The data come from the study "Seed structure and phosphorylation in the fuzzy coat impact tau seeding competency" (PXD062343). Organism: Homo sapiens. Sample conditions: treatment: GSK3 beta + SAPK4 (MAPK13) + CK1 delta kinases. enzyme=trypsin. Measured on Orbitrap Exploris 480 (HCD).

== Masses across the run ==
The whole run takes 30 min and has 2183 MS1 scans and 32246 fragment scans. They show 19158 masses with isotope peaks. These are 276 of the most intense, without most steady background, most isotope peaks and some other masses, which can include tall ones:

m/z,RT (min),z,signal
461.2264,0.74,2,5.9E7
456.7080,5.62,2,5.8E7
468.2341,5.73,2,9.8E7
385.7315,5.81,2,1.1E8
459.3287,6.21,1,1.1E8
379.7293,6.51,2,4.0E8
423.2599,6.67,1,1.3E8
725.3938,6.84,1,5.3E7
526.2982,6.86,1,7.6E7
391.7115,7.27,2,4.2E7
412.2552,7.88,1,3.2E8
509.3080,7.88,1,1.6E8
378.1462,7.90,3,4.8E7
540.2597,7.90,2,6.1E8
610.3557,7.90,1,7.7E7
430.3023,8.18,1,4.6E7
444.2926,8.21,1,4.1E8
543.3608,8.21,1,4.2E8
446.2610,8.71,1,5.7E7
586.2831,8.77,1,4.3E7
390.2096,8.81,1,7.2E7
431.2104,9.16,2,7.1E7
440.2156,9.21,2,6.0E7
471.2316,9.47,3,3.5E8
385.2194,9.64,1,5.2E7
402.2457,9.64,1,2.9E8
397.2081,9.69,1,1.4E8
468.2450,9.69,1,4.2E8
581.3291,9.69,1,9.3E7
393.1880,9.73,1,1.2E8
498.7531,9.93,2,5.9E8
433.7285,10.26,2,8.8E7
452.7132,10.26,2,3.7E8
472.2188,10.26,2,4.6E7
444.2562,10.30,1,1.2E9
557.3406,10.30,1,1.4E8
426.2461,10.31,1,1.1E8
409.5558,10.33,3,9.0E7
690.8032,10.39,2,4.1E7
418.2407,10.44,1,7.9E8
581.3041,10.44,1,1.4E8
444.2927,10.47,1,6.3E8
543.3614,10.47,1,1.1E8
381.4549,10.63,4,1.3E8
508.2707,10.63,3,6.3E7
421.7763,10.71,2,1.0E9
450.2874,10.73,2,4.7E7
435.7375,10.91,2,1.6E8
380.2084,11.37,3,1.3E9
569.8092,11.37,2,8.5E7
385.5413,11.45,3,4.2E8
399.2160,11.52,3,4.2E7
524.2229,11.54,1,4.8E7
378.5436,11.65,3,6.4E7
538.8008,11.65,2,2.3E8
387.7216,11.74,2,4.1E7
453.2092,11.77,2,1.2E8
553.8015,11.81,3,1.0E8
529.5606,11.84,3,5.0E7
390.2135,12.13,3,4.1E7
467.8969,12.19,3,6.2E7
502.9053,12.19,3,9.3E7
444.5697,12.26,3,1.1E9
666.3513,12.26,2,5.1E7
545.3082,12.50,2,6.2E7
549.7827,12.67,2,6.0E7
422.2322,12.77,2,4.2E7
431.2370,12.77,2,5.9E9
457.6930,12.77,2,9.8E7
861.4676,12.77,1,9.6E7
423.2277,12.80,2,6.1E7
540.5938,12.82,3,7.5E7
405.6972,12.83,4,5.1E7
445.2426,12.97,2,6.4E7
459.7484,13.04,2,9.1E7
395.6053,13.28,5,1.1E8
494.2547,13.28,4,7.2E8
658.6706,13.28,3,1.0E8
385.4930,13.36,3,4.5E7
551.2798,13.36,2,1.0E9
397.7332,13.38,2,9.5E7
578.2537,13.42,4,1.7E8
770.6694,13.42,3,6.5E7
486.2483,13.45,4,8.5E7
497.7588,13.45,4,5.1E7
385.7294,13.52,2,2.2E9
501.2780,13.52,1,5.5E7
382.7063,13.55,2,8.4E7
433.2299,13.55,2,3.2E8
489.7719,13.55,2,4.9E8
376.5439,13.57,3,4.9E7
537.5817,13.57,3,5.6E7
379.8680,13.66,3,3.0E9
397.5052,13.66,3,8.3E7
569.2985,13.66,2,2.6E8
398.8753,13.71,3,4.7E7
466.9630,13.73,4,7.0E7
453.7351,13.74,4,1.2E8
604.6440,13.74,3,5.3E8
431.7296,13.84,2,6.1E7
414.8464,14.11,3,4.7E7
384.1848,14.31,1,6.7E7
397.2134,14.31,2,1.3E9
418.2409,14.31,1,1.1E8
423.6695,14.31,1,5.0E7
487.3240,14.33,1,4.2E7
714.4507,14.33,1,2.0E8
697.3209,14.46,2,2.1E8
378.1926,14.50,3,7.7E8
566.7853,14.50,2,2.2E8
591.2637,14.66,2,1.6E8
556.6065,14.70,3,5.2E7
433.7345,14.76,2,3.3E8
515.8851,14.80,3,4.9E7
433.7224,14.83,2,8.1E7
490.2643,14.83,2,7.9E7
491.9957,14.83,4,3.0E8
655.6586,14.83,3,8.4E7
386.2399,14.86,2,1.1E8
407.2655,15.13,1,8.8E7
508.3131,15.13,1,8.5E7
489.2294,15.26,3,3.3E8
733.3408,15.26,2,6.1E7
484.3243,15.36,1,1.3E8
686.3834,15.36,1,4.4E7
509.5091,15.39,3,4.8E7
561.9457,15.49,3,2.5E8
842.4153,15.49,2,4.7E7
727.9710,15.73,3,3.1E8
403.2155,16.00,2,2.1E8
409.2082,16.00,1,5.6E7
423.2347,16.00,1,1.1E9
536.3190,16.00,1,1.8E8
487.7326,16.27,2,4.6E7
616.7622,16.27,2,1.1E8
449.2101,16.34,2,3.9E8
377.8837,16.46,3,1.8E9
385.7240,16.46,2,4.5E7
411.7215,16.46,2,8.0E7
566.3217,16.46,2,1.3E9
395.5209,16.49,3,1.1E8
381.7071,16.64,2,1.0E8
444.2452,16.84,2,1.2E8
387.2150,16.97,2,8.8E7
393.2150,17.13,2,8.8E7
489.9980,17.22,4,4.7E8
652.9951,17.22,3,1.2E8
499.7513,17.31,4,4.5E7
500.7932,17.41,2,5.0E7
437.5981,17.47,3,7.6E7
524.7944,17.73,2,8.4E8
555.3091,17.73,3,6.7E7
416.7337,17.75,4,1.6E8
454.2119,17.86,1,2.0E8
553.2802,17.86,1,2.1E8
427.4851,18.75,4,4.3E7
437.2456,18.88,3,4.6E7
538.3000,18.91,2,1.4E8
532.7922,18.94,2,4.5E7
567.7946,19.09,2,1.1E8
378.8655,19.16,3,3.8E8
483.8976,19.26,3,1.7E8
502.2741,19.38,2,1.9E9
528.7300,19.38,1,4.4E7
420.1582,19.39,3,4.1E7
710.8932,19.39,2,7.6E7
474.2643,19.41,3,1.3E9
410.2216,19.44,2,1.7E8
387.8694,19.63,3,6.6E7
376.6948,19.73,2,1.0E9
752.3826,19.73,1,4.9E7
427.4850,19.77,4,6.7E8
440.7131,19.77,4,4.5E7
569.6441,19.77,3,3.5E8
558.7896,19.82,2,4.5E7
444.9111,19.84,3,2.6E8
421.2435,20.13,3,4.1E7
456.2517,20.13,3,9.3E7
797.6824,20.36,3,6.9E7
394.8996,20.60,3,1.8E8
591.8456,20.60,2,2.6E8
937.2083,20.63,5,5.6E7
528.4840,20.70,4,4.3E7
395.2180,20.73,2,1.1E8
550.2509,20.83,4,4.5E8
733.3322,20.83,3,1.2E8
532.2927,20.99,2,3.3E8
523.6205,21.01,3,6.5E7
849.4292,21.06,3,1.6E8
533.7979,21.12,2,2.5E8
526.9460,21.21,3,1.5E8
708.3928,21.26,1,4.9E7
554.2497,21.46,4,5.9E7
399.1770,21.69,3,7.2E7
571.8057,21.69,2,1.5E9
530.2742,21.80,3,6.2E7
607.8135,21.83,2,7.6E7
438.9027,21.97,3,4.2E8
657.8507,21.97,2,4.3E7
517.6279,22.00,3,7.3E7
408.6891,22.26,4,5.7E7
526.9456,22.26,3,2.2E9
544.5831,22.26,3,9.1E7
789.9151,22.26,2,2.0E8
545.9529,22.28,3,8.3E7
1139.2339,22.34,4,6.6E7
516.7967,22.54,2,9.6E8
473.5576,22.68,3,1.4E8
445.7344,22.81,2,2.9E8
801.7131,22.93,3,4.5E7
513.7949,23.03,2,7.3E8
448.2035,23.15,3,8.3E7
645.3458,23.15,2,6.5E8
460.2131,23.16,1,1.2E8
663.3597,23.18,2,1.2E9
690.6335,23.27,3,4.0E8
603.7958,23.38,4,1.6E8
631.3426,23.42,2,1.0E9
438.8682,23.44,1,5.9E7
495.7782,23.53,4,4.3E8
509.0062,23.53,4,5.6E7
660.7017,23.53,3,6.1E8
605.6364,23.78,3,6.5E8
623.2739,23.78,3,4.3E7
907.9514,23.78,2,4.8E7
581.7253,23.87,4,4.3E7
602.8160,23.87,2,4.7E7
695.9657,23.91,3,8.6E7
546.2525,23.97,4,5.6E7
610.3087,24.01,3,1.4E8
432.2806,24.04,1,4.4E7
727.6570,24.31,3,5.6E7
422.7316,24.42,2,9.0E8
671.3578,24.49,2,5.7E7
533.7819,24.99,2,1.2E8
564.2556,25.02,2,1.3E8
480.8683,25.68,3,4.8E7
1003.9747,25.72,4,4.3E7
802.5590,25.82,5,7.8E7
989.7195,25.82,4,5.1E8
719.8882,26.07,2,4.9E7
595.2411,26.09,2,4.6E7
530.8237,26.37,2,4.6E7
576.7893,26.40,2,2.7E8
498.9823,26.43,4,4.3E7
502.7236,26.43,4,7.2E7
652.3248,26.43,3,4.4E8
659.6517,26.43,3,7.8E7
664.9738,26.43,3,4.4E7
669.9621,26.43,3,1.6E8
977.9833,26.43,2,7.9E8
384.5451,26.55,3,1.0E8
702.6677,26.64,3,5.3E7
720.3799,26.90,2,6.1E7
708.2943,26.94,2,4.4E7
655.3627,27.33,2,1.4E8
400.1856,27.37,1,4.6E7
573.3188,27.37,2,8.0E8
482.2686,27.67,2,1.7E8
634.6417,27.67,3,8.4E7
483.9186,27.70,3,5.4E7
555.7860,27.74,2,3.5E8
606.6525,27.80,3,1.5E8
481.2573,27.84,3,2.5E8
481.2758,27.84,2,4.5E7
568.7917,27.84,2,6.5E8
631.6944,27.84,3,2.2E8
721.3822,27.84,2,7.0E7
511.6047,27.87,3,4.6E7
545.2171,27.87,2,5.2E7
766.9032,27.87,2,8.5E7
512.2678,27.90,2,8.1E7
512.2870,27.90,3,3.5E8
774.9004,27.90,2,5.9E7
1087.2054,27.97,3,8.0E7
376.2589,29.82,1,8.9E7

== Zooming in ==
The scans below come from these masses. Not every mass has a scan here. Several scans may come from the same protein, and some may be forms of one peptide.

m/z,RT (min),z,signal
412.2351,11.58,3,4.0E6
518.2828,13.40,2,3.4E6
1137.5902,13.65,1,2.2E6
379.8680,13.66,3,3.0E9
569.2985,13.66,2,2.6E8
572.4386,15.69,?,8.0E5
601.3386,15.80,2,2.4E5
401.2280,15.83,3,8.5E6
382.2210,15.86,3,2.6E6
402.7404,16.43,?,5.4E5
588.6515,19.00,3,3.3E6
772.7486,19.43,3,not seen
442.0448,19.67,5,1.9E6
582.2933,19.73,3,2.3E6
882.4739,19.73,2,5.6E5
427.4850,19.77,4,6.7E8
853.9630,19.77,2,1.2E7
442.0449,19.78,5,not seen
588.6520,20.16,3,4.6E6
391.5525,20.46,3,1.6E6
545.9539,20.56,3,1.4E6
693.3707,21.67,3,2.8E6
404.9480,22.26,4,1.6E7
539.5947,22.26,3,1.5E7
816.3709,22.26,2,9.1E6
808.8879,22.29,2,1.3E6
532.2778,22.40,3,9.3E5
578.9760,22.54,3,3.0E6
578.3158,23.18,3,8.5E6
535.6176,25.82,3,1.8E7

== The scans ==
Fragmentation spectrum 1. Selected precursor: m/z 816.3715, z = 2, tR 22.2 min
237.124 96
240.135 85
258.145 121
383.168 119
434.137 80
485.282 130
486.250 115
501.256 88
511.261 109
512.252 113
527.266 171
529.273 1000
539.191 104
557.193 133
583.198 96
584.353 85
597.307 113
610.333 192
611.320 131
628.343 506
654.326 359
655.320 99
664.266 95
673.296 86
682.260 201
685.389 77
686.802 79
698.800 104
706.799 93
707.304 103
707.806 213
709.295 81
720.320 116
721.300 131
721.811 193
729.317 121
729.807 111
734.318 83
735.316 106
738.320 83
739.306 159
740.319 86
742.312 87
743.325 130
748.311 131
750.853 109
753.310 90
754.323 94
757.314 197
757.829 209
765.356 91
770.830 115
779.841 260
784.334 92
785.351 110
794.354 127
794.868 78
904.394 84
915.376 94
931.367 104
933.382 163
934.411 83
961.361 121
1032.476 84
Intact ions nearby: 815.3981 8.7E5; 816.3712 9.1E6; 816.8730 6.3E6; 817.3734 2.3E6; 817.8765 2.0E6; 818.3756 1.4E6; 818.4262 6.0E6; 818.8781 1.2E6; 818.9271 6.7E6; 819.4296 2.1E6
Peaks accounted for:
240.14 b3-H2O+
258.15 b3+
383.17 PGGGN internal
512.25 y6-NH3+
529.27 y6+
611.32 y7-NH3+
628.34 y7+
734.32 b15-H2O++
743.33 b15++
Top hit: IGSLDNITHVPGGGNK + an iron(III) ion in place of three protons (+52.911 Da) (site open)
P(correct): 40%
Source protein: Microtubule-associated protein tau (MAPT, P10636), if the peptide is right

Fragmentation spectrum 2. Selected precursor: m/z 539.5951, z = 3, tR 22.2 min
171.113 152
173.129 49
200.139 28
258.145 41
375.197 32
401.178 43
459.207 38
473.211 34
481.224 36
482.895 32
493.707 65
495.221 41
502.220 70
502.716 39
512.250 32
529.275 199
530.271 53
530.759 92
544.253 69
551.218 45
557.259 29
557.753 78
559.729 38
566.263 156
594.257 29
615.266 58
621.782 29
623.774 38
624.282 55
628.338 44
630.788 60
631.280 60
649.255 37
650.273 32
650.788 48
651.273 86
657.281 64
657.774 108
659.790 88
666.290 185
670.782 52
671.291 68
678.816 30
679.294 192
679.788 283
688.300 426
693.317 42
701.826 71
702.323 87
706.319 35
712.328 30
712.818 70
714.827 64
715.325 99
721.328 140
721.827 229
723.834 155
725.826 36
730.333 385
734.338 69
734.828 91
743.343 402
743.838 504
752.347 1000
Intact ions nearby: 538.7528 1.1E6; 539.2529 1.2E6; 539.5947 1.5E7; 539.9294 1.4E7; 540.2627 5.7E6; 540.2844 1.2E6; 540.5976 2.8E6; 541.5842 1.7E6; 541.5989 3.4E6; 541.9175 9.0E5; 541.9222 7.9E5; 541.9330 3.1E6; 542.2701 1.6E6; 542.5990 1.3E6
Peaks accounted for:
171.11 b2+
258.15 b3+
375.20 y4+
482.90 y14+++
495.22 b9++
512.25 y6-NH3+
529.28 y6+
615.27 y12-NH3++
621.78 b12++
623.77 y12++
628.34 y7+
678.82 b14++
714.83 y14-H2O++
715.33 y14-NH3++
723.83 y14++
743.34 y15-H2O++
743.84 y15-NH3++
752.35 y15++
Top hit: IGSLDNITHVPGGGNK and a calcium ion in place of two protons (+37.947 Da), position not fixed by the fragments
P(correct): 90%
Source protein: Microtubule-associated protein tau (MAPT, P10636)

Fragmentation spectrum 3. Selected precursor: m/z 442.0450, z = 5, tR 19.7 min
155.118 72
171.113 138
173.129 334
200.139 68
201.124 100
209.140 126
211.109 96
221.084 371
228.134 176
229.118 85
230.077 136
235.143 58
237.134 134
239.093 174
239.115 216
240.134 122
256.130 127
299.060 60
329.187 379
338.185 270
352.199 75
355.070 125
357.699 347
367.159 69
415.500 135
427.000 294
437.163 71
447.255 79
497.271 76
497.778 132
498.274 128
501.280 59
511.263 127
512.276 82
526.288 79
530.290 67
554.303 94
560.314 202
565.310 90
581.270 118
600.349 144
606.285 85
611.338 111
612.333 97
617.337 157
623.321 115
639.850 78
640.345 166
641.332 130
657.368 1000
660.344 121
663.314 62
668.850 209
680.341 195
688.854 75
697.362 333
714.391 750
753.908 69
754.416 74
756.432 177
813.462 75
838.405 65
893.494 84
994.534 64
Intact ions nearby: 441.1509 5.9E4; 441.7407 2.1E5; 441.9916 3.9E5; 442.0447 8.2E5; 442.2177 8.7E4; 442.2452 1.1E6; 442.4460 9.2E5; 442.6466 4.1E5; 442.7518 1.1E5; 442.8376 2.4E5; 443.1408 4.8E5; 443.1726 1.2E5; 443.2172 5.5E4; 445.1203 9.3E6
Peaks accounted for:
200.14 a2+
211.11 b2-NH3+
228.13 b2+
329.19 y7++
338.19 THV internal
352.20 ITH internal
447.26 y9++
497.78 y10++
511.26 PGGGNK internal
560.31 y6+
611.34 y12++
640.35 y7-NH3+
657.37 y7+
688.85 y13-NH3++
697.36 y13++
753.91 y14++
754.42 y14++ isotope
756.43 y8+
893.49 y9+
994.53 y10+
Top hit: VQSKIGSLD[Carbamidomethyl]NITHVPGGGNKK
P(correct): 30%
Source protein: Microtubule-associated protein tau (MAPT, P10636), if the peptide is right

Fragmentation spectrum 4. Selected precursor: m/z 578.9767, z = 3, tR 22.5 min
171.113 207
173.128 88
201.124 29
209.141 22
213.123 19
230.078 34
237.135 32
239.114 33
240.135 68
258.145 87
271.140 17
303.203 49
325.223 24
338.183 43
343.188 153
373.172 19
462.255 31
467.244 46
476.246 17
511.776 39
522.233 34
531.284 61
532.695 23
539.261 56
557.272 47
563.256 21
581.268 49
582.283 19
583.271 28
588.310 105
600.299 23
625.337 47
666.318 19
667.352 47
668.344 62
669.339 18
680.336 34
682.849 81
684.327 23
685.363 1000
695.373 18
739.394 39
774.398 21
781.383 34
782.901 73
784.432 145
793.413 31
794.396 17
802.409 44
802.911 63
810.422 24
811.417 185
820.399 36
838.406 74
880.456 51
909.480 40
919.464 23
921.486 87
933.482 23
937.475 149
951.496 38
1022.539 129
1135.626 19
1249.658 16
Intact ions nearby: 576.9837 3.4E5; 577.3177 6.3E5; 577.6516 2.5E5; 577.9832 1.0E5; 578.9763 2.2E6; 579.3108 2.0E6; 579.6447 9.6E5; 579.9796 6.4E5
Compared with scan 2, this peptide measures about 118.14 Da heavier. The peaks in common include scan 2's b2+ and b3+. Shifted by that mass, divided by the ion's charge: that scan's y12++ to 682.85 (y13++ here), y14++ to 782.90 (y15++ here), y15++ to 811.42 (y16++ here).
Peaks accounted for:
171.11 b2+
173.13 SL-CO internal
201.12 SL internal
209.14 HV-CO internal
230.08 DN internal
237.14 HV internal
239.11 TH internal
240.14 b3-H2O+
258.15 b3+
271.14 NK[Formyl] internal
303.20 y2+
338.18 THV internal
343.19 y7++
373.17 GSLD internal
467.24 b9-H2O++
476.25 b9++
511.78 y10++
531.28 y5+
539.26 PGGGNK[Formyl] internal
582.28 b6-H2O+
583.27 b6-NH3+
588.31 y6+
600.30 b6+
625.34 y12++
668.34 y7-NH3+
682.85 y13++
685.36 y7+
695.37 b7-H2O+
739.39 y14++
774.40 y15-NH3++
782.90 y15++
784.43 y8+
802.41 y16-H2O++
802.91 y16-NH3++
811.42 y16++
921.49 y9+
933.48 b9-H2O+
951.50 b9+
1022.54 y10+
1135.63 y11+
1249.66 y12+
Top hit: IGSLDNITHVPGGGNK[Formyl]K
P(correct): 90%
Source protein: Microtubule-associated protein tau (MAPT, P10636)

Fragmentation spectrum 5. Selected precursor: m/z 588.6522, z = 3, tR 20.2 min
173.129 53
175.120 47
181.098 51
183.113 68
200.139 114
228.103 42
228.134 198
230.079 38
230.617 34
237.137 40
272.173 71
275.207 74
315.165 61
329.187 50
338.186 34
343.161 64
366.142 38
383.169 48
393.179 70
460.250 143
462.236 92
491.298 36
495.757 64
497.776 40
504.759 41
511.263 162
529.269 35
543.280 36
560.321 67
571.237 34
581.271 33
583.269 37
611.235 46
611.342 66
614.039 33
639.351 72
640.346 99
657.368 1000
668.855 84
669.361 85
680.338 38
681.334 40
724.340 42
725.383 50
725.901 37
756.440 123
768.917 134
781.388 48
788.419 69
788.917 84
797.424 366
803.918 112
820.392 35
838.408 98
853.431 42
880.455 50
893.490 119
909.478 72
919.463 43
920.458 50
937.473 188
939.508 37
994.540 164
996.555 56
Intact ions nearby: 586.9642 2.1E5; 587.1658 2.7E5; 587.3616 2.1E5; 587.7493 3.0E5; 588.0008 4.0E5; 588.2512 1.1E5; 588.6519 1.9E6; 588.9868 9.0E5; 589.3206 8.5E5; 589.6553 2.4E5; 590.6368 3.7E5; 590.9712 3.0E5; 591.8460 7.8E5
Peaks accounted for:
200.14 a2+
228.13 b2+
230.08 DN internal
237.14 HV internal
275.21 y2+
315.17 b3+
329.19 y7++
343.16 LDN internal
383.17 PGGGN internal
495.76 b9-H2O++
497.78 y10++
504.76 b9++
511.26 PGGGNK internal
543.28 b5+
560.32 y6+
611.34 y12++
640.35 y7-NH3+
657.37 y7+
668.86 y13++
669.36 y13++ isotope
725.38 y14++
756.44 y8+
768.92 y15++
788.42 y16-H2O++
788.92 y16-NH3++
797.42 y16++
853.43 b8-H2O+
893.49 y9+
994.54 y10+
Top hit: [Carbamidomethyl]-IGSLDNITHVPGGGNKK
P(correct): 80%
Source protein: Microtubule-associated protein tau (MAPT, P10636), if the peptide is right

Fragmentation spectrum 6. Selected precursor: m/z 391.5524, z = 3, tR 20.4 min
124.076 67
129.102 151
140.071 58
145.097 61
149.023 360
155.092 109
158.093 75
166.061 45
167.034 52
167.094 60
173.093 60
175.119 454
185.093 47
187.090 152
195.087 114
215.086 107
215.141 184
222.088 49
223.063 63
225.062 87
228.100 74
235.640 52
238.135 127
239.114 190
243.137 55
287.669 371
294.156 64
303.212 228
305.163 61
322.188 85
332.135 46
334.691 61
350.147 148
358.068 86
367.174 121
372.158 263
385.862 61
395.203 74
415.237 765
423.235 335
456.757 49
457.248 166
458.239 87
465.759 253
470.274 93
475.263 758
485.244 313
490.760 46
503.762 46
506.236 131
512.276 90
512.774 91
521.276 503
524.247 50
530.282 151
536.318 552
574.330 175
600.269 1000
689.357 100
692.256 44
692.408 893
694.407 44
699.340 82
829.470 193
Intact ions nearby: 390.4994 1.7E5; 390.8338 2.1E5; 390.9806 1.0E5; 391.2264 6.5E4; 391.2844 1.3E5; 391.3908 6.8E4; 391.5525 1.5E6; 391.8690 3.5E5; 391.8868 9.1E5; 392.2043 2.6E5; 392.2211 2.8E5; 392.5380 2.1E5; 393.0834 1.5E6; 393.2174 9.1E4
Peaks accounted for:
158.09 y1-NH3+
175.12 y1+
215.14 a2+
239.11 TH internal
243.14 b2+
294.16 HK[Formyl] internal
305.16 y2-NH3+
322.19 y2+
395.20 THK[Formyl] internal
415.24 y6++
423.24 y3+
456.76 y7-H2O++
457.25 y7-NH3++
465.76 y7++
490.76 b8-H2O++
521.28 y8-H2O++
524.25 ETHK[Formyl] internal
530.28 y8++
536.32 y4+
692.41 y5+
829.47 y6+
Top hit: IETHK[Formyl]LTFR
P(correct): 90%
Source protein: Microtubule-associated protein tau (MAPT, P10636)

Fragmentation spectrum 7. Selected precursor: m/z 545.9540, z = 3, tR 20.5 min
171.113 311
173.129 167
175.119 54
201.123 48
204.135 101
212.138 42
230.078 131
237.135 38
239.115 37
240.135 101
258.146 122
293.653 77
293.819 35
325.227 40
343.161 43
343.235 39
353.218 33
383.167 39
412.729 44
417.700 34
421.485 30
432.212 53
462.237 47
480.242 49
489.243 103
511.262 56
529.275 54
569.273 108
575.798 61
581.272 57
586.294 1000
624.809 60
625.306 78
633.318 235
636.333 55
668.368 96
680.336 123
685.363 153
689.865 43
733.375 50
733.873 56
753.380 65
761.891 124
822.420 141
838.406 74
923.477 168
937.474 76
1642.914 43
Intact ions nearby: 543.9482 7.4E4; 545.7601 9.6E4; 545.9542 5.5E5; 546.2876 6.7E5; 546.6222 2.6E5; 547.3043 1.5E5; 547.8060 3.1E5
Peaks accounted for: no ion series assigned
Top hit: none found

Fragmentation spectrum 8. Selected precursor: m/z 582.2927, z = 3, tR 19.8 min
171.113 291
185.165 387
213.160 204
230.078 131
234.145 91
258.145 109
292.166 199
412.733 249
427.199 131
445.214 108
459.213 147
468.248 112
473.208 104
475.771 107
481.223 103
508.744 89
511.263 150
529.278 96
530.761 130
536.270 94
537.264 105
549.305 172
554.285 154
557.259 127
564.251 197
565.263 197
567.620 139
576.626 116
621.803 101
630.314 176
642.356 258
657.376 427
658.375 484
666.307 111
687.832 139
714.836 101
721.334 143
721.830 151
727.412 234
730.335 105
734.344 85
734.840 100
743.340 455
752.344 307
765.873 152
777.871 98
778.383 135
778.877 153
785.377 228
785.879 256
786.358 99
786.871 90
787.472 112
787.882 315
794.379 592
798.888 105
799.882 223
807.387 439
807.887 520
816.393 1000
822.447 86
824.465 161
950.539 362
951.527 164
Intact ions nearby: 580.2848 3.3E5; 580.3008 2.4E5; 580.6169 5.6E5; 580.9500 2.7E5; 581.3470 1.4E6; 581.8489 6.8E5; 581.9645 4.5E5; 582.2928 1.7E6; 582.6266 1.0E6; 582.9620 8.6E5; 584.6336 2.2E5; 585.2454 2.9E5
Peaks accounted for: no ion series assigned
Top hit: unknown

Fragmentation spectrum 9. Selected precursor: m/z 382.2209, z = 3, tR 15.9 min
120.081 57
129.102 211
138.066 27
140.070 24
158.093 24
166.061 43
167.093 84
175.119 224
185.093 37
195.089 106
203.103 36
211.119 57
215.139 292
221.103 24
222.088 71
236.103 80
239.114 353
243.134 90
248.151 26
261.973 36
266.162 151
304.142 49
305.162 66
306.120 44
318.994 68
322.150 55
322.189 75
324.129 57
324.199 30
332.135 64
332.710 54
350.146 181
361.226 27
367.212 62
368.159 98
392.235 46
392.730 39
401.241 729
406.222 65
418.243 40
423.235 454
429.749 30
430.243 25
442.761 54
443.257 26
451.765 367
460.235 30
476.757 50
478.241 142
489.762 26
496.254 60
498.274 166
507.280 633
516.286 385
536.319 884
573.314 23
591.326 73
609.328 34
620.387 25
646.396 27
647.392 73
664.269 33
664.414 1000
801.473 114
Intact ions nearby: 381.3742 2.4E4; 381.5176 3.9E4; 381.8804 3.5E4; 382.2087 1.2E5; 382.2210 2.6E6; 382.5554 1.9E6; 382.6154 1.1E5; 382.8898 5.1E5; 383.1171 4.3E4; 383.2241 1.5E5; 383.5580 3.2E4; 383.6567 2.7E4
Compared with scan 6, this peptide measures about 27.99 Da lighter. Shared peaks include scan 6's b2+, y1+, y2+, y3+ and y4+. Shifted by that mass, divided by the ion's charge: scan 6's y5+ to 664.41, y6+ to 801.47, y6++ to 401.24, y7++ to 451.77, y8++ to 516.29.
Peaks accounted for:
120.08 F immonium
158.09 y1-NH3+
175.12 y1+
211.12 TH-CO internal
215.14 a2+
221.10 TH-H2O internal
239.11 TH internal
243.13 b2+
266.16 HK internal
305.16 y2-NH3+
322.19 y2+
324.20 y5-NH3++
332.71 y5++
350.15 ETH-H2O internal
368.16 ETH internal
392.24 y6-H2O++
392.73 y6-NH3++
401.24 y6++
423.24 y3+
442.76 y7-H2O++
451.77 y7++
496.25 ETHK internal
507.28 y8-H2O++
516.29 y8++
536.32 y4+
591.33 b5-H2O+
647.39 y5-NH3+
664.41 y5+
801.47 y6+
Top hit: IETHKLTFR
P(correct): 99%
Source protein: Microtubule-associated protein tau (MAPT, P10636)

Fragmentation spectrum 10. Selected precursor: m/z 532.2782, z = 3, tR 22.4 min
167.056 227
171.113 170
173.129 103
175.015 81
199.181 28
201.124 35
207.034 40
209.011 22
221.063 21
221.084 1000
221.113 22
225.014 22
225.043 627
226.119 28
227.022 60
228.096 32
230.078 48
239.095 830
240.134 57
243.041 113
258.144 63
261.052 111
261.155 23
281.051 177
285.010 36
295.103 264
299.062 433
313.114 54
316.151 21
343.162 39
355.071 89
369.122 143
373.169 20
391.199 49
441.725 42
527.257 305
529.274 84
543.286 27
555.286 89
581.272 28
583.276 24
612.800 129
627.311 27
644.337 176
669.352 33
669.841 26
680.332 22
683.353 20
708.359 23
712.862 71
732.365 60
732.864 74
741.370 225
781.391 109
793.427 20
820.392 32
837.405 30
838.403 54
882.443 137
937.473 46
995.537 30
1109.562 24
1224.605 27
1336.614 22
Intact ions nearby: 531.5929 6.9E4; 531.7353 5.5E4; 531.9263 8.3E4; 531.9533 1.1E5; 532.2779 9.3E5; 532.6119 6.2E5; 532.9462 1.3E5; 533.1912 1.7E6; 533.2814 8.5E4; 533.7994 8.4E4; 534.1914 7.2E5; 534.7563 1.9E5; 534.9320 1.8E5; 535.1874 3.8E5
Compared with scan 2, this peptide measures about 21.95 Da lighter. The peaks in common include that scan's b2+ and b3+. Moved by the same mass, divided by the ion's charge: that scan's y12++ to 612.80, y14++ to 712.86, y15++ to 741.37.
Peaks accounted for:
171.11 b2+
228.10 P[Oxidation]GG internal
240.13 b3-H2O+
258.14 b3+
261.16 y2+
316.15 SLD internal
343.16 LDN internal
373.17 GSLD internal
391.20 y8++
441.73 y9++
555.29 y11++
583.28 b6-NH3+
612.80 y12++
627.31 y7-NH3+
644.34 y7+
669.35 y13++
712.86 y14++
732.37 y15-H2O++
732.86 y15-NH3++
741.37 y15++
781.39 y8+
882.44 y9+
995.54 y10+
1109.56 y11+
1224.61 y12+
Top hit: IGSLDNITHVP[Oxidation]GGGNK
P(correct): 75%
Source protein: Microtubule-associated protein tau (MAPT, P10636), if the peptide is right

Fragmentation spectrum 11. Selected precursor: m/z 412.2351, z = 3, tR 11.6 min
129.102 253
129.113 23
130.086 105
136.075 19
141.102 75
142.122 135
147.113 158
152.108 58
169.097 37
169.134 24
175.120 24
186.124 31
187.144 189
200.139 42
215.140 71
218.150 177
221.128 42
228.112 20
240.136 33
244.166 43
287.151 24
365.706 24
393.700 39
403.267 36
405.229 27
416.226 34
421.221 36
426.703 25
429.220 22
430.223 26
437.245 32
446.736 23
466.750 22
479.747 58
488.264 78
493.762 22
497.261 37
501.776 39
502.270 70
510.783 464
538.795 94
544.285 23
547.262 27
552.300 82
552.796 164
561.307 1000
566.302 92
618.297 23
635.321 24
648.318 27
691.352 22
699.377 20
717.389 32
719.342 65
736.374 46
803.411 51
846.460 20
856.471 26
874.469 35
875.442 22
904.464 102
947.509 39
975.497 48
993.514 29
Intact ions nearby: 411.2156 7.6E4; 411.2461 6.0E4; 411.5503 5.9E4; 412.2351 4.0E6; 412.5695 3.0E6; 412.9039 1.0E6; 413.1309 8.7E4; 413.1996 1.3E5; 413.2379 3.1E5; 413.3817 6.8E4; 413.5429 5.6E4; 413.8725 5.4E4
Peaks accounted for:
129.10 y1-H2O+
129.11 R immonium
130.09 y1-NH3+
147.11 y1+
187.14 a2+
200.14 y2-H2O+
215.14 b2+
218.15 y2+
403.27 y3+
437.25 y7++
501.78 y8-H2O++
502.27 y8-NH3++
510.78 y8++
547.26 FREN internal
552.30 y9-H2O++
552.80 y9-NH3++
561.31 y9++
699.38 y6-H2O+
717.39 y6+
856.47 y7-NH3+
Top hit: LTFRENAK[Carbamidomethyl]AK
P(correct): 80%
Other contenders: LTFRE[Carbamidomethyl]NAKAK [5%]
These differ only in where the modification sits.
Source protein: Microtubule-associated protein tau (MAPT, P10636)

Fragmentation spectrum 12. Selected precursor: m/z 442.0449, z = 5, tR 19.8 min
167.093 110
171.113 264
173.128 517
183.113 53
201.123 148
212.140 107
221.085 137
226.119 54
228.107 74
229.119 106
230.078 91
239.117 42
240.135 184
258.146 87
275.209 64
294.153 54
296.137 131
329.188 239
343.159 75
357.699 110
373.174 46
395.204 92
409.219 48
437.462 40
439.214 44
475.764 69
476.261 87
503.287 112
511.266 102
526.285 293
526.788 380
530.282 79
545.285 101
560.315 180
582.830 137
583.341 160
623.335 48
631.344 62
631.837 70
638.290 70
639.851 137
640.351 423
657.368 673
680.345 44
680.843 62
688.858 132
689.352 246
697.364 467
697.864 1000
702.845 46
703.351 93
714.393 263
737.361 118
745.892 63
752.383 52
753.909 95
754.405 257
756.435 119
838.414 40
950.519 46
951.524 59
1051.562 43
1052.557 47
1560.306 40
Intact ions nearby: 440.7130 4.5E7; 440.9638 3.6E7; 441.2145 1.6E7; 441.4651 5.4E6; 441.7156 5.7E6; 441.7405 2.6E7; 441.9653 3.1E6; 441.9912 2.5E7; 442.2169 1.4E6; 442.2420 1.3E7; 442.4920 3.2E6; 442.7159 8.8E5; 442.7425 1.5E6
Peaks accounted for:
240.14 IGS-H2O internal
258.15 IGS internal
275.21 y2+
329.19 y7++
343.16 LDN internal
373.17 GSLD internal
395.20 TH[Carbamidomethyl]V internal
409.22 ITH[Carbamidomethyl] internal
475.76 y9++
503.29 y5+
511.27 PGGGNK internal
526.29 y10++
526.79 y10++ isotope
560.32 y6+
582.83 y11++
631.34 y18+++
639.85 y12++
640.35 y7-NH3+
657.37 y7+
688.86 y13-NH3++
697.36 y13++
753.91 y14++
756.44 y8+
950.52 y9+
1051.56 y10+
1052.56 y10+ isotope
Top hit: VQSKIGSLDNITH[Carbamidomethyl]VPGGGNKK
P(correct): 90%
Source protein: Microtubule-associated protein tau (MAPT, P10636)

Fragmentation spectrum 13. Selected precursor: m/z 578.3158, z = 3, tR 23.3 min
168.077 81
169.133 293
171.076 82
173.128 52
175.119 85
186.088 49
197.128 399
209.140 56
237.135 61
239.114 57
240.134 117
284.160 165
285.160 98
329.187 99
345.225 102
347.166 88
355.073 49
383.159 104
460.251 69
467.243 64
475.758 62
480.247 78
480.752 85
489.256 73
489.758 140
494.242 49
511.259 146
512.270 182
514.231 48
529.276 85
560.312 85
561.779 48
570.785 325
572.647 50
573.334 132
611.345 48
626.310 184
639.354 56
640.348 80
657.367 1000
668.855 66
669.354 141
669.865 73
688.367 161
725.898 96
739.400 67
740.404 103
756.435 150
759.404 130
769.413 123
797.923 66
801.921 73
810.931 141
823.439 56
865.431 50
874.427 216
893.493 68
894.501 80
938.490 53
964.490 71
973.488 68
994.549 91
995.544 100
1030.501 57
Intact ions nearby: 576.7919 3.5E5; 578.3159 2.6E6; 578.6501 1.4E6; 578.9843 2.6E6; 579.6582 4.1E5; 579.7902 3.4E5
Compared with scan 12, this peptide measures about 473.26 Da lighter. Recurring here: that scan's y6+, y7+, y7++ and y8+.
Peaks accounted for:
169.13 a2+
197.13 b2+
209.14 HV-CO internal
237.14 HV internal
239.11 TH internal
284.16 b3+
329.19 y7++
480.25 b9-H2O++
480.75 b9-H2O++ isotope
489.26 b9++
511.26 PGGGNK internal
512.27 b5+
560.31 y6+
626.31 b6+
657.37 y7+
668.86 y13++
739.40 b7+
756.44 y8+
893.49 y9+
994.55 y10+
995.54 y10+ isotope
Top hit: [Delta:H(2)C(2)]-IGSLDNITHVPGGGNKK
P(correct): 85%
Source protein: Microtubule-associated protein tau (MAPT, P10636)

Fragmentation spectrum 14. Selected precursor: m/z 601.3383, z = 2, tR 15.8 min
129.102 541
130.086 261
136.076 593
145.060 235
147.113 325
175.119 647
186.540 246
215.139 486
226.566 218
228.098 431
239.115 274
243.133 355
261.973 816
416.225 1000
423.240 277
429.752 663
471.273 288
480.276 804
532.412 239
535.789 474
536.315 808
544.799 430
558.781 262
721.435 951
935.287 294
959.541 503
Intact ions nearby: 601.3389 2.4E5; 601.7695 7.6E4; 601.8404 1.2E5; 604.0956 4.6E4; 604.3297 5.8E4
Against scan 9, the neutral mass is about 57.02 Da heavier. Shared peaks include that scan's b2+, y1+, y3+ and y4+. Shifted by that mass, divided by the ion's charge: scan 9's y5+ to 721.44, y6++ to 429.75, y7++ to 480.28, y8++ to 544.80.
Peaks accounted for:
175.12 y1+
215.14 a2+
239.12 TH internal
243.13 b2+
423.24 y3+
429.75 y6++
471.27 y7-H2O++
480.28 y7++
535.79 y8-H2O++
536.32 y4+
544.80 y8++
721.44 y5+
959.54 y7+
Top hit: IETHK[Carbamidomethyl]LTFR
P(correct): 75%
Source protein: Microtubule-associated protein tau (MAPT, P10636), if the peptide is right

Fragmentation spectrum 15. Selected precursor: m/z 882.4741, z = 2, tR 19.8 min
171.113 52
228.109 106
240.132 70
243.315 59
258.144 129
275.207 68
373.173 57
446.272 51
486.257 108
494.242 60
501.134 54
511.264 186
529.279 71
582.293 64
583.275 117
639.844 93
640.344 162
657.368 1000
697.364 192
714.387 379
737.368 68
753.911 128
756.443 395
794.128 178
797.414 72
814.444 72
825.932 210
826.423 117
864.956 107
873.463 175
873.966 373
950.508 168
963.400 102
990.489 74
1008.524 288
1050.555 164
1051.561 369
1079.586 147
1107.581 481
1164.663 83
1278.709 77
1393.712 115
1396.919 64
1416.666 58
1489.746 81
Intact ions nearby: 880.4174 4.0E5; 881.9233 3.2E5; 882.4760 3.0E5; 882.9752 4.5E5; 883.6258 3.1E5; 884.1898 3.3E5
Against scan 4, this peptide measures about 29.03 Da heavier. Shared peaks include that scan's b2+ and b3+. Shifted by that mass, divided by the ion's charge: that scan's y9+ to 950.51, y10+ to 1051.56, y11+ to 1164.66, y12+ to 1278.71, y12++ to 639.84.
Peaks accounted for:
171.11 b2+
240.13 b3-H2O+
258.14 b3+
275.21 y2+
373.17 GSLD internal
446.27 y4+
486.26 b5+
511.26 PGGGNK internal
582.29 b6-H2O+
583.28 b6-NH3+
639.84 y12++
640.34 y7-NH3+
657.37 y7+
697.36 y13++
753.91 y14++
756.44 y8+
797.41 y15++
814.44 b8+
825.93 y16++
873.46 p-H2O++
873.97 p-NH3++
950.51 y9+
990.49 b9-H2O+
1008.52 b9+
1051.56 y10+
1079.59 a10+
1107.58 b10+
1164.66 y11+
1278.71 y12+
1393.71 y13+
1489.75 b15+
Top hit: IGSLDNITH[Carbamidomethyl]VPGGGNKK
P(correct): 90%
Source protein: Microtubule-associated protein tau (MAPT, P10636)

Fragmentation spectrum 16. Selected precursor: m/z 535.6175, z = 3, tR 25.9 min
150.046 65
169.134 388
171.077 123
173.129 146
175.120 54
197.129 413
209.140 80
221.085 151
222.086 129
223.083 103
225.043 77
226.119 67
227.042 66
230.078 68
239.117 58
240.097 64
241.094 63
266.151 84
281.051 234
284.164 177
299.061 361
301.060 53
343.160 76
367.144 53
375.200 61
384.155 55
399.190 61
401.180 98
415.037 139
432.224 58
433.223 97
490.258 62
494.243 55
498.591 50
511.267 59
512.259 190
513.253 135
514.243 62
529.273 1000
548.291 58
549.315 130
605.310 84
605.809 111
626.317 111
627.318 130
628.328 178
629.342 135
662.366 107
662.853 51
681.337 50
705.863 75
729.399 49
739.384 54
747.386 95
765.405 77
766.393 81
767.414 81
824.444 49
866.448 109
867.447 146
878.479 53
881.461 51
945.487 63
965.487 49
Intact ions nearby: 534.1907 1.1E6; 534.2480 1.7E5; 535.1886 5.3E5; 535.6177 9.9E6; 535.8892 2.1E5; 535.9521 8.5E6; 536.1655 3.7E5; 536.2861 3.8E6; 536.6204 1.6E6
Relative to scan 13, this peptide measures about 128.09 Da lighter. Recurring here: that scan's b2+, b3+ and b6+. Moved by the same mass: that scan's y6+ to 432.22 (y5+ here), y7+ to 529.27 (y6+ here), y9+ to 765.41 (y8+ here), y10+ to 866.45 (y9+ here).
Peaks accounted for:
169.13 a2+
197.13 b2+
266.15 b3-H2O+
284.16 b3+
343.16 LDN internal
375.20 y4+
432.22 y5+
529.27 y6+
626.32 b6+
765.41 y8+
866.45 y9+
Top hit: [Delta:H(2)C(2)]-IGSLDNITHVPGGGNK
P(correct): 85%
Source protein: Microtubule-associated protein tau (MAPT, P10636)

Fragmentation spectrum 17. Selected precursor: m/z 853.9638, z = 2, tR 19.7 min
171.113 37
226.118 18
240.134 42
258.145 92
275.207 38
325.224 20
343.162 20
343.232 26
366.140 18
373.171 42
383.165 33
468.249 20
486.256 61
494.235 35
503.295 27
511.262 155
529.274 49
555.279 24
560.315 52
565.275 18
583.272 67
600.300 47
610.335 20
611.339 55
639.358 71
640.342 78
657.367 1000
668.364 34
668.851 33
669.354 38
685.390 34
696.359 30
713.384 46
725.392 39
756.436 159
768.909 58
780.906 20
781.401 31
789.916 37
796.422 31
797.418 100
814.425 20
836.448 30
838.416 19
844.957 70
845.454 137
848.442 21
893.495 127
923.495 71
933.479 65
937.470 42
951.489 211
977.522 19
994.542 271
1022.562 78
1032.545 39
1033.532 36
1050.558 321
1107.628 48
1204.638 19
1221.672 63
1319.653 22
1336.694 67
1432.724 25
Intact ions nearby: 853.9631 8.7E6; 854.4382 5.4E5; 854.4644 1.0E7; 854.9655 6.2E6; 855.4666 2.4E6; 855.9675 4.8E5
Against scan 15, the neutral mass is about 57.02 Da lighter. Recurring here: that scan's b2+, b3+, b5+, b8+, y2+, y7+ and y8+. Shifted by that mass: scan 15's b9+ to 951.49, b10+ to 1050.56, b15+ to 1432.72, y9+ to 893.50, y10+ to 994.54.
Peaks accounted for:
171.11 b2+
240.13 b3-H2O+
258.15 b3+
275.21 y2+
343.16 LDN internal
373.17 GSLD internal
383.17 PGGGN internal
468.25 b5-H2O+
486.26 b5+
503.30 y5+
511.26 PGGGNK internal
560.32 y6+
583.27 b6-NH3+
600.30 b6+
611.34 y12++
640.34 y7-NH3+
657.37 y7+
668.85 y13++
669.35 y13++ isotope
685.39 a7+
696.36 b7-NH3+
713.38 b7+
725.39 y14++
756.44 y8+
768.91 y15++
780.91 b16++
796.42 b8-H2O+
797.42 y16++
814.43 b8+
844.96 p-H2O++
845.45 p-NH3++
893.50 y9+
923.50 a9+
933.48 b9-H2O+
951.49 b9+
977.52 y10-NH3+
994.54 y10+
1022.56 a10+
1032.55 b10-H2O+
1033.53 b10-NH3+
1050.56 b10+
1107.63 y11+
1204.64 b12+
1221.67 y12+
1336.69 y13+
1432.72 b15+
Top hit: IGSLDNITHVPGGGNKK
P(correct): 99%
Source protein: Microtubule-associated protein tau (MAPT, P10636)

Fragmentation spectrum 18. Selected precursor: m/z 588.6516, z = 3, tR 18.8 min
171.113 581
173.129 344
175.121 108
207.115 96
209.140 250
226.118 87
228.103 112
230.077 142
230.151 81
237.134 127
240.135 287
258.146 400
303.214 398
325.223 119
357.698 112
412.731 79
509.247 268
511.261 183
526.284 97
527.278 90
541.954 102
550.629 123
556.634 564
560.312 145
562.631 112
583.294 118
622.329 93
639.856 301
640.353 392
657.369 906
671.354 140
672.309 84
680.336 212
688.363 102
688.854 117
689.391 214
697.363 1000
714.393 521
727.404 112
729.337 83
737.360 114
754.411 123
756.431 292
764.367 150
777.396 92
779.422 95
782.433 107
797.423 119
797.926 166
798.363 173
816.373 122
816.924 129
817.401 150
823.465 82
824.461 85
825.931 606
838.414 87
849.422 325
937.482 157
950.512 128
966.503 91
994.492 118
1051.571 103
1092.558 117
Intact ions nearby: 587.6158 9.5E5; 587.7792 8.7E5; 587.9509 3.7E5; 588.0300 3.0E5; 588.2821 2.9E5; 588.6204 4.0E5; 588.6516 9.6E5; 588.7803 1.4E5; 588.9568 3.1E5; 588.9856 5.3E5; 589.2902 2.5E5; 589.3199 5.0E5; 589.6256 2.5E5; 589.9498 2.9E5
The same neutral mass as scan 15, at another charge. Shared peaks include scan 15's y7+, y8+, y9+, y10+, y12++, y13++, y15++ and y16++.
Peaks accounted for:
171.11 b2+
230.08 DN internal
230.15 a3+
240.14 b3-H2O+
258.15 b3+
511.26 PGGGNK internal
526.28 y10++
560.31 y6+
622.33 b12-H2O++
639.86 y12++
640.35 y7-NH3+
657.37 y7+
688.36 b14++
688.85 y13-NH3++
697.36 y13++
756.43 y8+
797.42 y15++
797.93 y15++ isotope
816.92 y16-H2O++
825.93 y16++
950.51 y9+
1051.57 y10+
Top hit: IGSLDNITH[Carbamidomethyl]VPGGGNKK
P(correct): 65%
Other contenders: IGSLDNITHVPGGGNK[Carbamidomethyl]K [5%]
These differ only in where the modification sits.
Source protein: Microtubule-associated protein tau (MAPT, P10636), if the peptide is right

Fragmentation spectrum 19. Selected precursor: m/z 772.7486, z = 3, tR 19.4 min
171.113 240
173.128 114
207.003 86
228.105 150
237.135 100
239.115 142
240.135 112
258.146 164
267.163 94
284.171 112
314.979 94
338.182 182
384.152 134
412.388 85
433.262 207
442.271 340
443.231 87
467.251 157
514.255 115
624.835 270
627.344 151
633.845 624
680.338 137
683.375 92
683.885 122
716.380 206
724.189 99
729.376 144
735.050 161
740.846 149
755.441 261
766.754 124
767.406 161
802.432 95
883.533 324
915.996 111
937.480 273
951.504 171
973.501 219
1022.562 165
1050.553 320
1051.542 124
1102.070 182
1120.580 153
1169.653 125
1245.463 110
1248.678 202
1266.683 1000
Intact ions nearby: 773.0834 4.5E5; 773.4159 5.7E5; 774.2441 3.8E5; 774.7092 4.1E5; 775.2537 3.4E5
Against scan 15, this peptide measures about 552.29 Da heavier. Shared peaks include scan 15's b2+ and b3+. Shifted by that mass, divided by the ion's charge: scan 15's y12++ to 916.00 (y17++ here), y13++ to 973.50 (y18++ here), y16++ to 1102.07 (y21++ here).
Peaks accounted for:
171.11 b2+
237.14 HV internal
239.12 TH internal
240.14 b3-H2O+
258.15 b3+
284.17 y2+
338.18 THV internal
384.15 PGGGN[Deamidated] internal
433.26 y7-H2O++
442.27 y7++
467.25 b9-H2O++
514.26 y4+
624.84 y12-H2O++
627.34 y5+
633.85 y12++
683.38 y13++
735.05 y21+++
755.44 y6+
766.75 p-H2O+++
802.43 y15++
883.53 y7+
916.00 y17++
951.50 b9+
973.50 y18++
1022.56 a10+
1050.55 b10+
1102.07 y21++
1248.68 y12-H2O+
1266.68 y12+
Top hit: IGSLDNITHVPGGGN[Deamidated]KKIETHK
P(correct): 95%
Source protein: Microtubule-associated protein tau (MAPT, P10636)

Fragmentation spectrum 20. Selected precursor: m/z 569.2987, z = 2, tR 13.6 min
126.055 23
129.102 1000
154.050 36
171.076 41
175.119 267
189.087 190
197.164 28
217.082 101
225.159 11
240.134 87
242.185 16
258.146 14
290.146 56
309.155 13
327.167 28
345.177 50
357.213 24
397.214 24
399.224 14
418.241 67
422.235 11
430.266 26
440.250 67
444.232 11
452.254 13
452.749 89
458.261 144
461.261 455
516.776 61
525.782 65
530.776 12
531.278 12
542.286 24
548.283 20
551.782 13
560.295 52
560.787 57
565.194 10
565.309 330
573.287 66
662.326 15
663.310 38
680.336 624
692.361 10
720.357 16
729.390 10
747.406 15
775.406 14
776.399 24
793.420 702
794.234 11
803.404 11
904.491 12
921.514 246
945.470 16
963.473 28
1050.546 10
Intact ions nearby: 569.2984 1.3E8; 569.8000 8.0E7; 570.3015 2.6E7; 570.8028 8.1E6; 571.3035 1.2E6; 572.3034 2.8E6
Peaks accounted for:
175.12 y1+
189.09 a2+
217.08 b2+
240.13 EK-H2O internal
242.19 KL internal
258.15 EK internal
290.15 y2+
327.17 b3-H2O+
345.18 b3+
357.21 KLD internal
397.21 y6++
418.24 y3+
430.27 a4+
440.25 b4-H2O+
452.25 y7-H2O++
452.75 y7-NH3++
458.26 b4+
461.26 y7++
516.78 y8-H2O++
525.78 y8++
548.28 y4-NH3+
560.30 p-H2O++
560.79 p-NH3++
565.31 y4+
573.29 b5+
662.33 y5-H2O+
663.31 y5-NH3+
680.34 y5+
692.36 a6+
720.36 b6+
775.41 y6-H2O+
776.40 y6-NH3+
793.42 y6+
904.49 y7-NH3+
921.51 y7+
945.47 b8-H2O+
963.47 b8+
Top hit: SEKLDFKDR
P(correct): 99%
Source protein: Microtubule-associated protein tau (MAPT, P10636)

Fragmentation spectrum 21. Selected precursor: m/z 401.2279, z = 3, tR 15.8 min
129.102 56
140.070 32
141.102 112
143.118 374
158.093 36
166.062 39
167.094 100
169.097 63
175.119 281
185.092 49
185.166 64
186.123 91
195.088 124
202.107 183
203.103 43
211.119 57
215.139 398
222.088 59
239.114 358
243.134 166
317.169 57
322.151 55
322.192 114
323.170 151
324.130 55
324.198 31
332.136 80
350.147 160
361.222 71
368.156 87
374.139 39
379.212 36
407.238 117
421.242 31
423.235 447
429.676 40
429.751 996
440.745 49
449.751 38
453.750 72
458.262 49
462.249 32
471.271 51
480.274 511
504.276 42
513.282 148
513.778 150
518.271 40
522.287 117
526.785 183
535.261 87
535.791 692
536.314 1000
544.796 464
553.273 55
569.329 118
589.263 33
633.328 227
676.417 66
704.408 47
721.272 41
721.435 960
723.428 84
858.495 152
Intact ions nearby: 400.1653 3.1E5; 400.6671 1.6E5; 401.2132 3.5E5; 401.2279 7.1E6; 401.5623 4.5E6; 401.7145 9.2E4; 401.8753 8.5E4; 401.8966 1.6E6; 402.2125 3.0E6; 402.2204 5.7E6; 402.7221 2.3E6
Compared with scan 9, this peptide measures about 57.02 Da heavier. The peaks in common include scan 9's b2+, y1+, y3+ and y4+. Shifted by that mass, divided by the ion's charge: scan 9's y5+ to 721.44, y5++ to 361.22, y6+ to 858.50, y6++ to 429.75, y7++ to 480.27.
Peaks accounted for:
158.09 y1-NH3+
175.12 y1+
211.12 TH-CO internal
215.14 a2+
239.11 TH internal
243.13 b2+
350.15 ETH-H2O internal
361.22 y5++
368.16 ETH internal
421.24 y6-NH3++
423.24 y3+
429.75 y6++
440.75 b7++
471.27 y7-H2O++
480.27 y7++
535.79 y8-H2O++
536.31 y4+
544.80 y8++
553.27 ETHK[Carbamidomethyl] internal
704.41 y5-NH3+
721.44 y5+
858.50 y6+
Top hit: IETHK[Carbamidomethyl]LTFR
P(correct): 90%
Source protein: Microtubule-associated protein tau (MAPT, P10636)

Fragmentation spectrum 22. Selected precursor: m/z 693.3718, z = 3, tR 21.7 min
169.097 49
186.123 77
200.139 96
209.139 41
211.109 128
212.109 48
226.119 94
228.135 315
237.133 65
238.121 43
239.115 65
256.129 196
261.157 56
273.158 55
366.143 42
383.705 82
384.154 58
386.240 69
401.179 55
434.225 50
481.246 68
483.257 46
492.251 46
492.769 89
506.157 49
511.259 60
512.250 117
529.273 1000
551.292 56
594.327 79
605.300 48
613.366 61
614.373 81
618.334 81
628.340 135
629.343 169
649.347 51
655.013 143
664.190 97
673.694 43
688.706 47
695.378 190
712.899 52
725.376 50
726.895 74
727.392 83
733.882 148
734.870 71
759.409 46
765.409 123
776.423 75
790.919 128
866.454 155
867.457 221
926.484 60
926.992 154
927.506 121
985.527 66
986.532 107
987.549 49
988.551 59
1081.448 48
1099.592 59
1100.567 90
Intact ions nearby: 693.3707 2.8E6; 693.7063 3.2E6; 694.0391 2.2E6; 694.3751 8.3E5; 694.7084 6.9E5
Peaks accounted for:
200.14 a2+
211.11 b2-NH3+
212.11 b2-NH3+ isotope
228.14 b2+
261.16 y2+
386.24 SK[Carbamidomethyl]I internal
483.26 b4-NH3+
512.25 y6-NH3+
529.27 y6+
613.37 b5+
628.34 y7+
765.41 y8+
866.45 y9+
985.53 b9+
1099.59 b10+
Top hit: VQSK[Carbamidomethyl]IGSLDNITHVPGGGNK
P(correct): 25%
Other contenders: VQSKIGSLD[Carbamidomethyl]NITHVPGGGNK [15%]
These differ only in where the modification sits.
Source protein: Microtubule-associated protein tau (MAPT, P10636), if the peptide is right

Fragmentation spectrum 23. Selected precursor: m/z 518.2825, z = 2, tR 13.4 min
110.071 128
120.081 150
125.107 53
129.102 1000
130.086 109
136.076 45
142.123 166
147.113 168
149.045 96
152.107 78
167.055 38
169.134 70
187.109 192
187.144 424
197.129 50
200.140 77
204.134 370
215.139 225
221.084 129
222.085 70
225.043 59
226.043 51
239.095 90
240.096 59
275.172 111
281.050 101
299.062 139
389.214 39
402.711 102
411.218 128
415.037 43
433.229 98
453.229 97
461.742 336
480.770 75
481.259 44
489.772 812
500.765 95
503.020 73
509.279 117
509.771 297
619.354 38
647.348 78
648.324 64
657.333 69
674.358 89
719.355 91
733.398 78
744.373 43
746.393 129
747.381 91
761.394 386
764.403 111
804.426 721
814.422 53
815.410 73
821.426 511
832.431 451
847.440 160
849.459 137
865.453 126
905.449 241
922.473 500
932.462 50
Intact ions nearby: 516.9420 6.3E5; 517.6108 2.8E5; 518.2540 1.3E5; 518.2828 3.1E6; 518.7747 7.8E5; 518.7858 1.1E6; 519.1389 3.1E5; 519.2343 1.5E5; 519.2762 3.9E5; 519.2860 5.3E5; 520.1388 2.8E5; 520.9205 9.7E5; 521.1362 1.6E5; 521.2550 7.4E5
Peaks accounted for: no ion series assigned
Top hit: no confident match

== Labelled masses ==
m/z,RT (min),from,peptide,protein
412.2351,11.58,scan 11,LTFRENAK[Carbamidomethyl]AK (site uncertain),MAPT
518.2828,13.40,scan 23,unlabelled,-
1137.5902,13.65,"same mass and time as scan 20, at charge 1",SEKLDFKDR,MAPT
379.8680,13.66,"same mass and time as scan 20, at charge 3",SEKLDFKDR,MAPT
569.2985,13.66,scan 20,SEKLDFKDR,MAPT
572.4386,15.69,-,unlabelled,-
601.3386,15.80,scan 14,IETHK[Carbamidomethyl]LTFR (uncertain),"MAPT, if the peptide is right"
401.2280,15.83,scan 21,IETHK[Carbamidomethyl]LTFR,MAPT
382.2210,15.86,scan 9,IETHKLTFR,MAPT
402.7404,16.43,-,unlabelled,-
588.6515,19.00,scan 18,IGSLDNITH[Carbamidomethyl]VPGGGNKK (uncertain),"MAPT, if the peptide is right"
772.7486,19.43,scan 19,IGSLDNITHVPGGGN[Deamidated]KKIETHK,MAPT
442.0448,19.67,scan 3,VQSKIGSLD[Carbamidomethyl]NITHVPGGGNKK (only a guess),"MAPT, if the peptide is right"
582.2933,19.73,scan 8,unlabelled,-
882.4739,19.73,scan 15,IGSLDNITH[Carbamidomethyl]VPGGGNKK,MAPT
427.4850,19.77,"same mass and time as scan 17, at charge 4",IGSLDNITHVPGGGNKK,MAPT
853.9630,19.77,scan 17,IGSLDNITHVPGGGNKK,MAPT
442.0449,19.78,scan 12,VQSKIGSLDNITH[Carbamidomethyl]VPGGGNKK,MAPT
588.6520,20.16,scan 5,[Carbamidomethyl]-IGSLDNITHVPGGGNKK (uncertain),"MAPT, if the peptide is right"
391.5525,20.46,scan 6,IETHK[Formyl]LTFR,MAPT
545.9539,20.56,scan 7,unlabelled,-
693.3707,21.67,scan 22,VQSK[Carbamidomethyl]IGSLDNITHVPGGGNK (only a guess),"MAPT, if the peptide is right"
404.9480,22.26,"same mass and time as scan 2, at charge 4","IGSLDNITHVPGGGNK, carrying a calcium ion in place of two protons (+37.947 Da) at an undetermined site",MAPT
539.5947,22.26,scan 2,"IGSLDNITHVPGGGNK, carrying a calcium ion in place of two protons (+37.947 Da) at an undetermined site",MAPT
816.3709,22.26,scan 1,IGSLDNITHVPGGGNK with an iron(III) ion in place of three protons (+52.911 Da) (unlocalised) (only a guess),"MAPT, if the peptide is right"
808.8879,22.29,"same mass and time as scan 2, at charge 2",IGSLDNITHVPGGGNK with a calcium ion in place of two protons (+37.947 Da); the site is not settled,MAPT
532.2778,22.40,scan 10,IGSLDNITHVP[Oxidation]GGGNK (uncertain),"MAPT, if the peptide is right"
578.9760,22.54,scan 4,IGSLDNITHVPGGGNK[Formyl]K,MAPT
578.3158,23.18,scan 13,[Delta:H(2)C(2)]-IGSLDNITHVPGGGNKK,MAPT
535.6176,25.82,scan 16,[Delta:H(2)C(2)]-IGSLDNITHVPGGGNK,MAPT

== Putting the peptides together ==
- Scans 2, 4, 6, 9, 11, 12, 13, 15, 16, 17, 19, 20 and 21: 7 peptides of Microtubule-associated protein tau (MAPT, P10636). These scans cover residues 658-702 of its 758 residues. Scans 1, 3, 5, 10, 14, 18 and 22 may belong here too.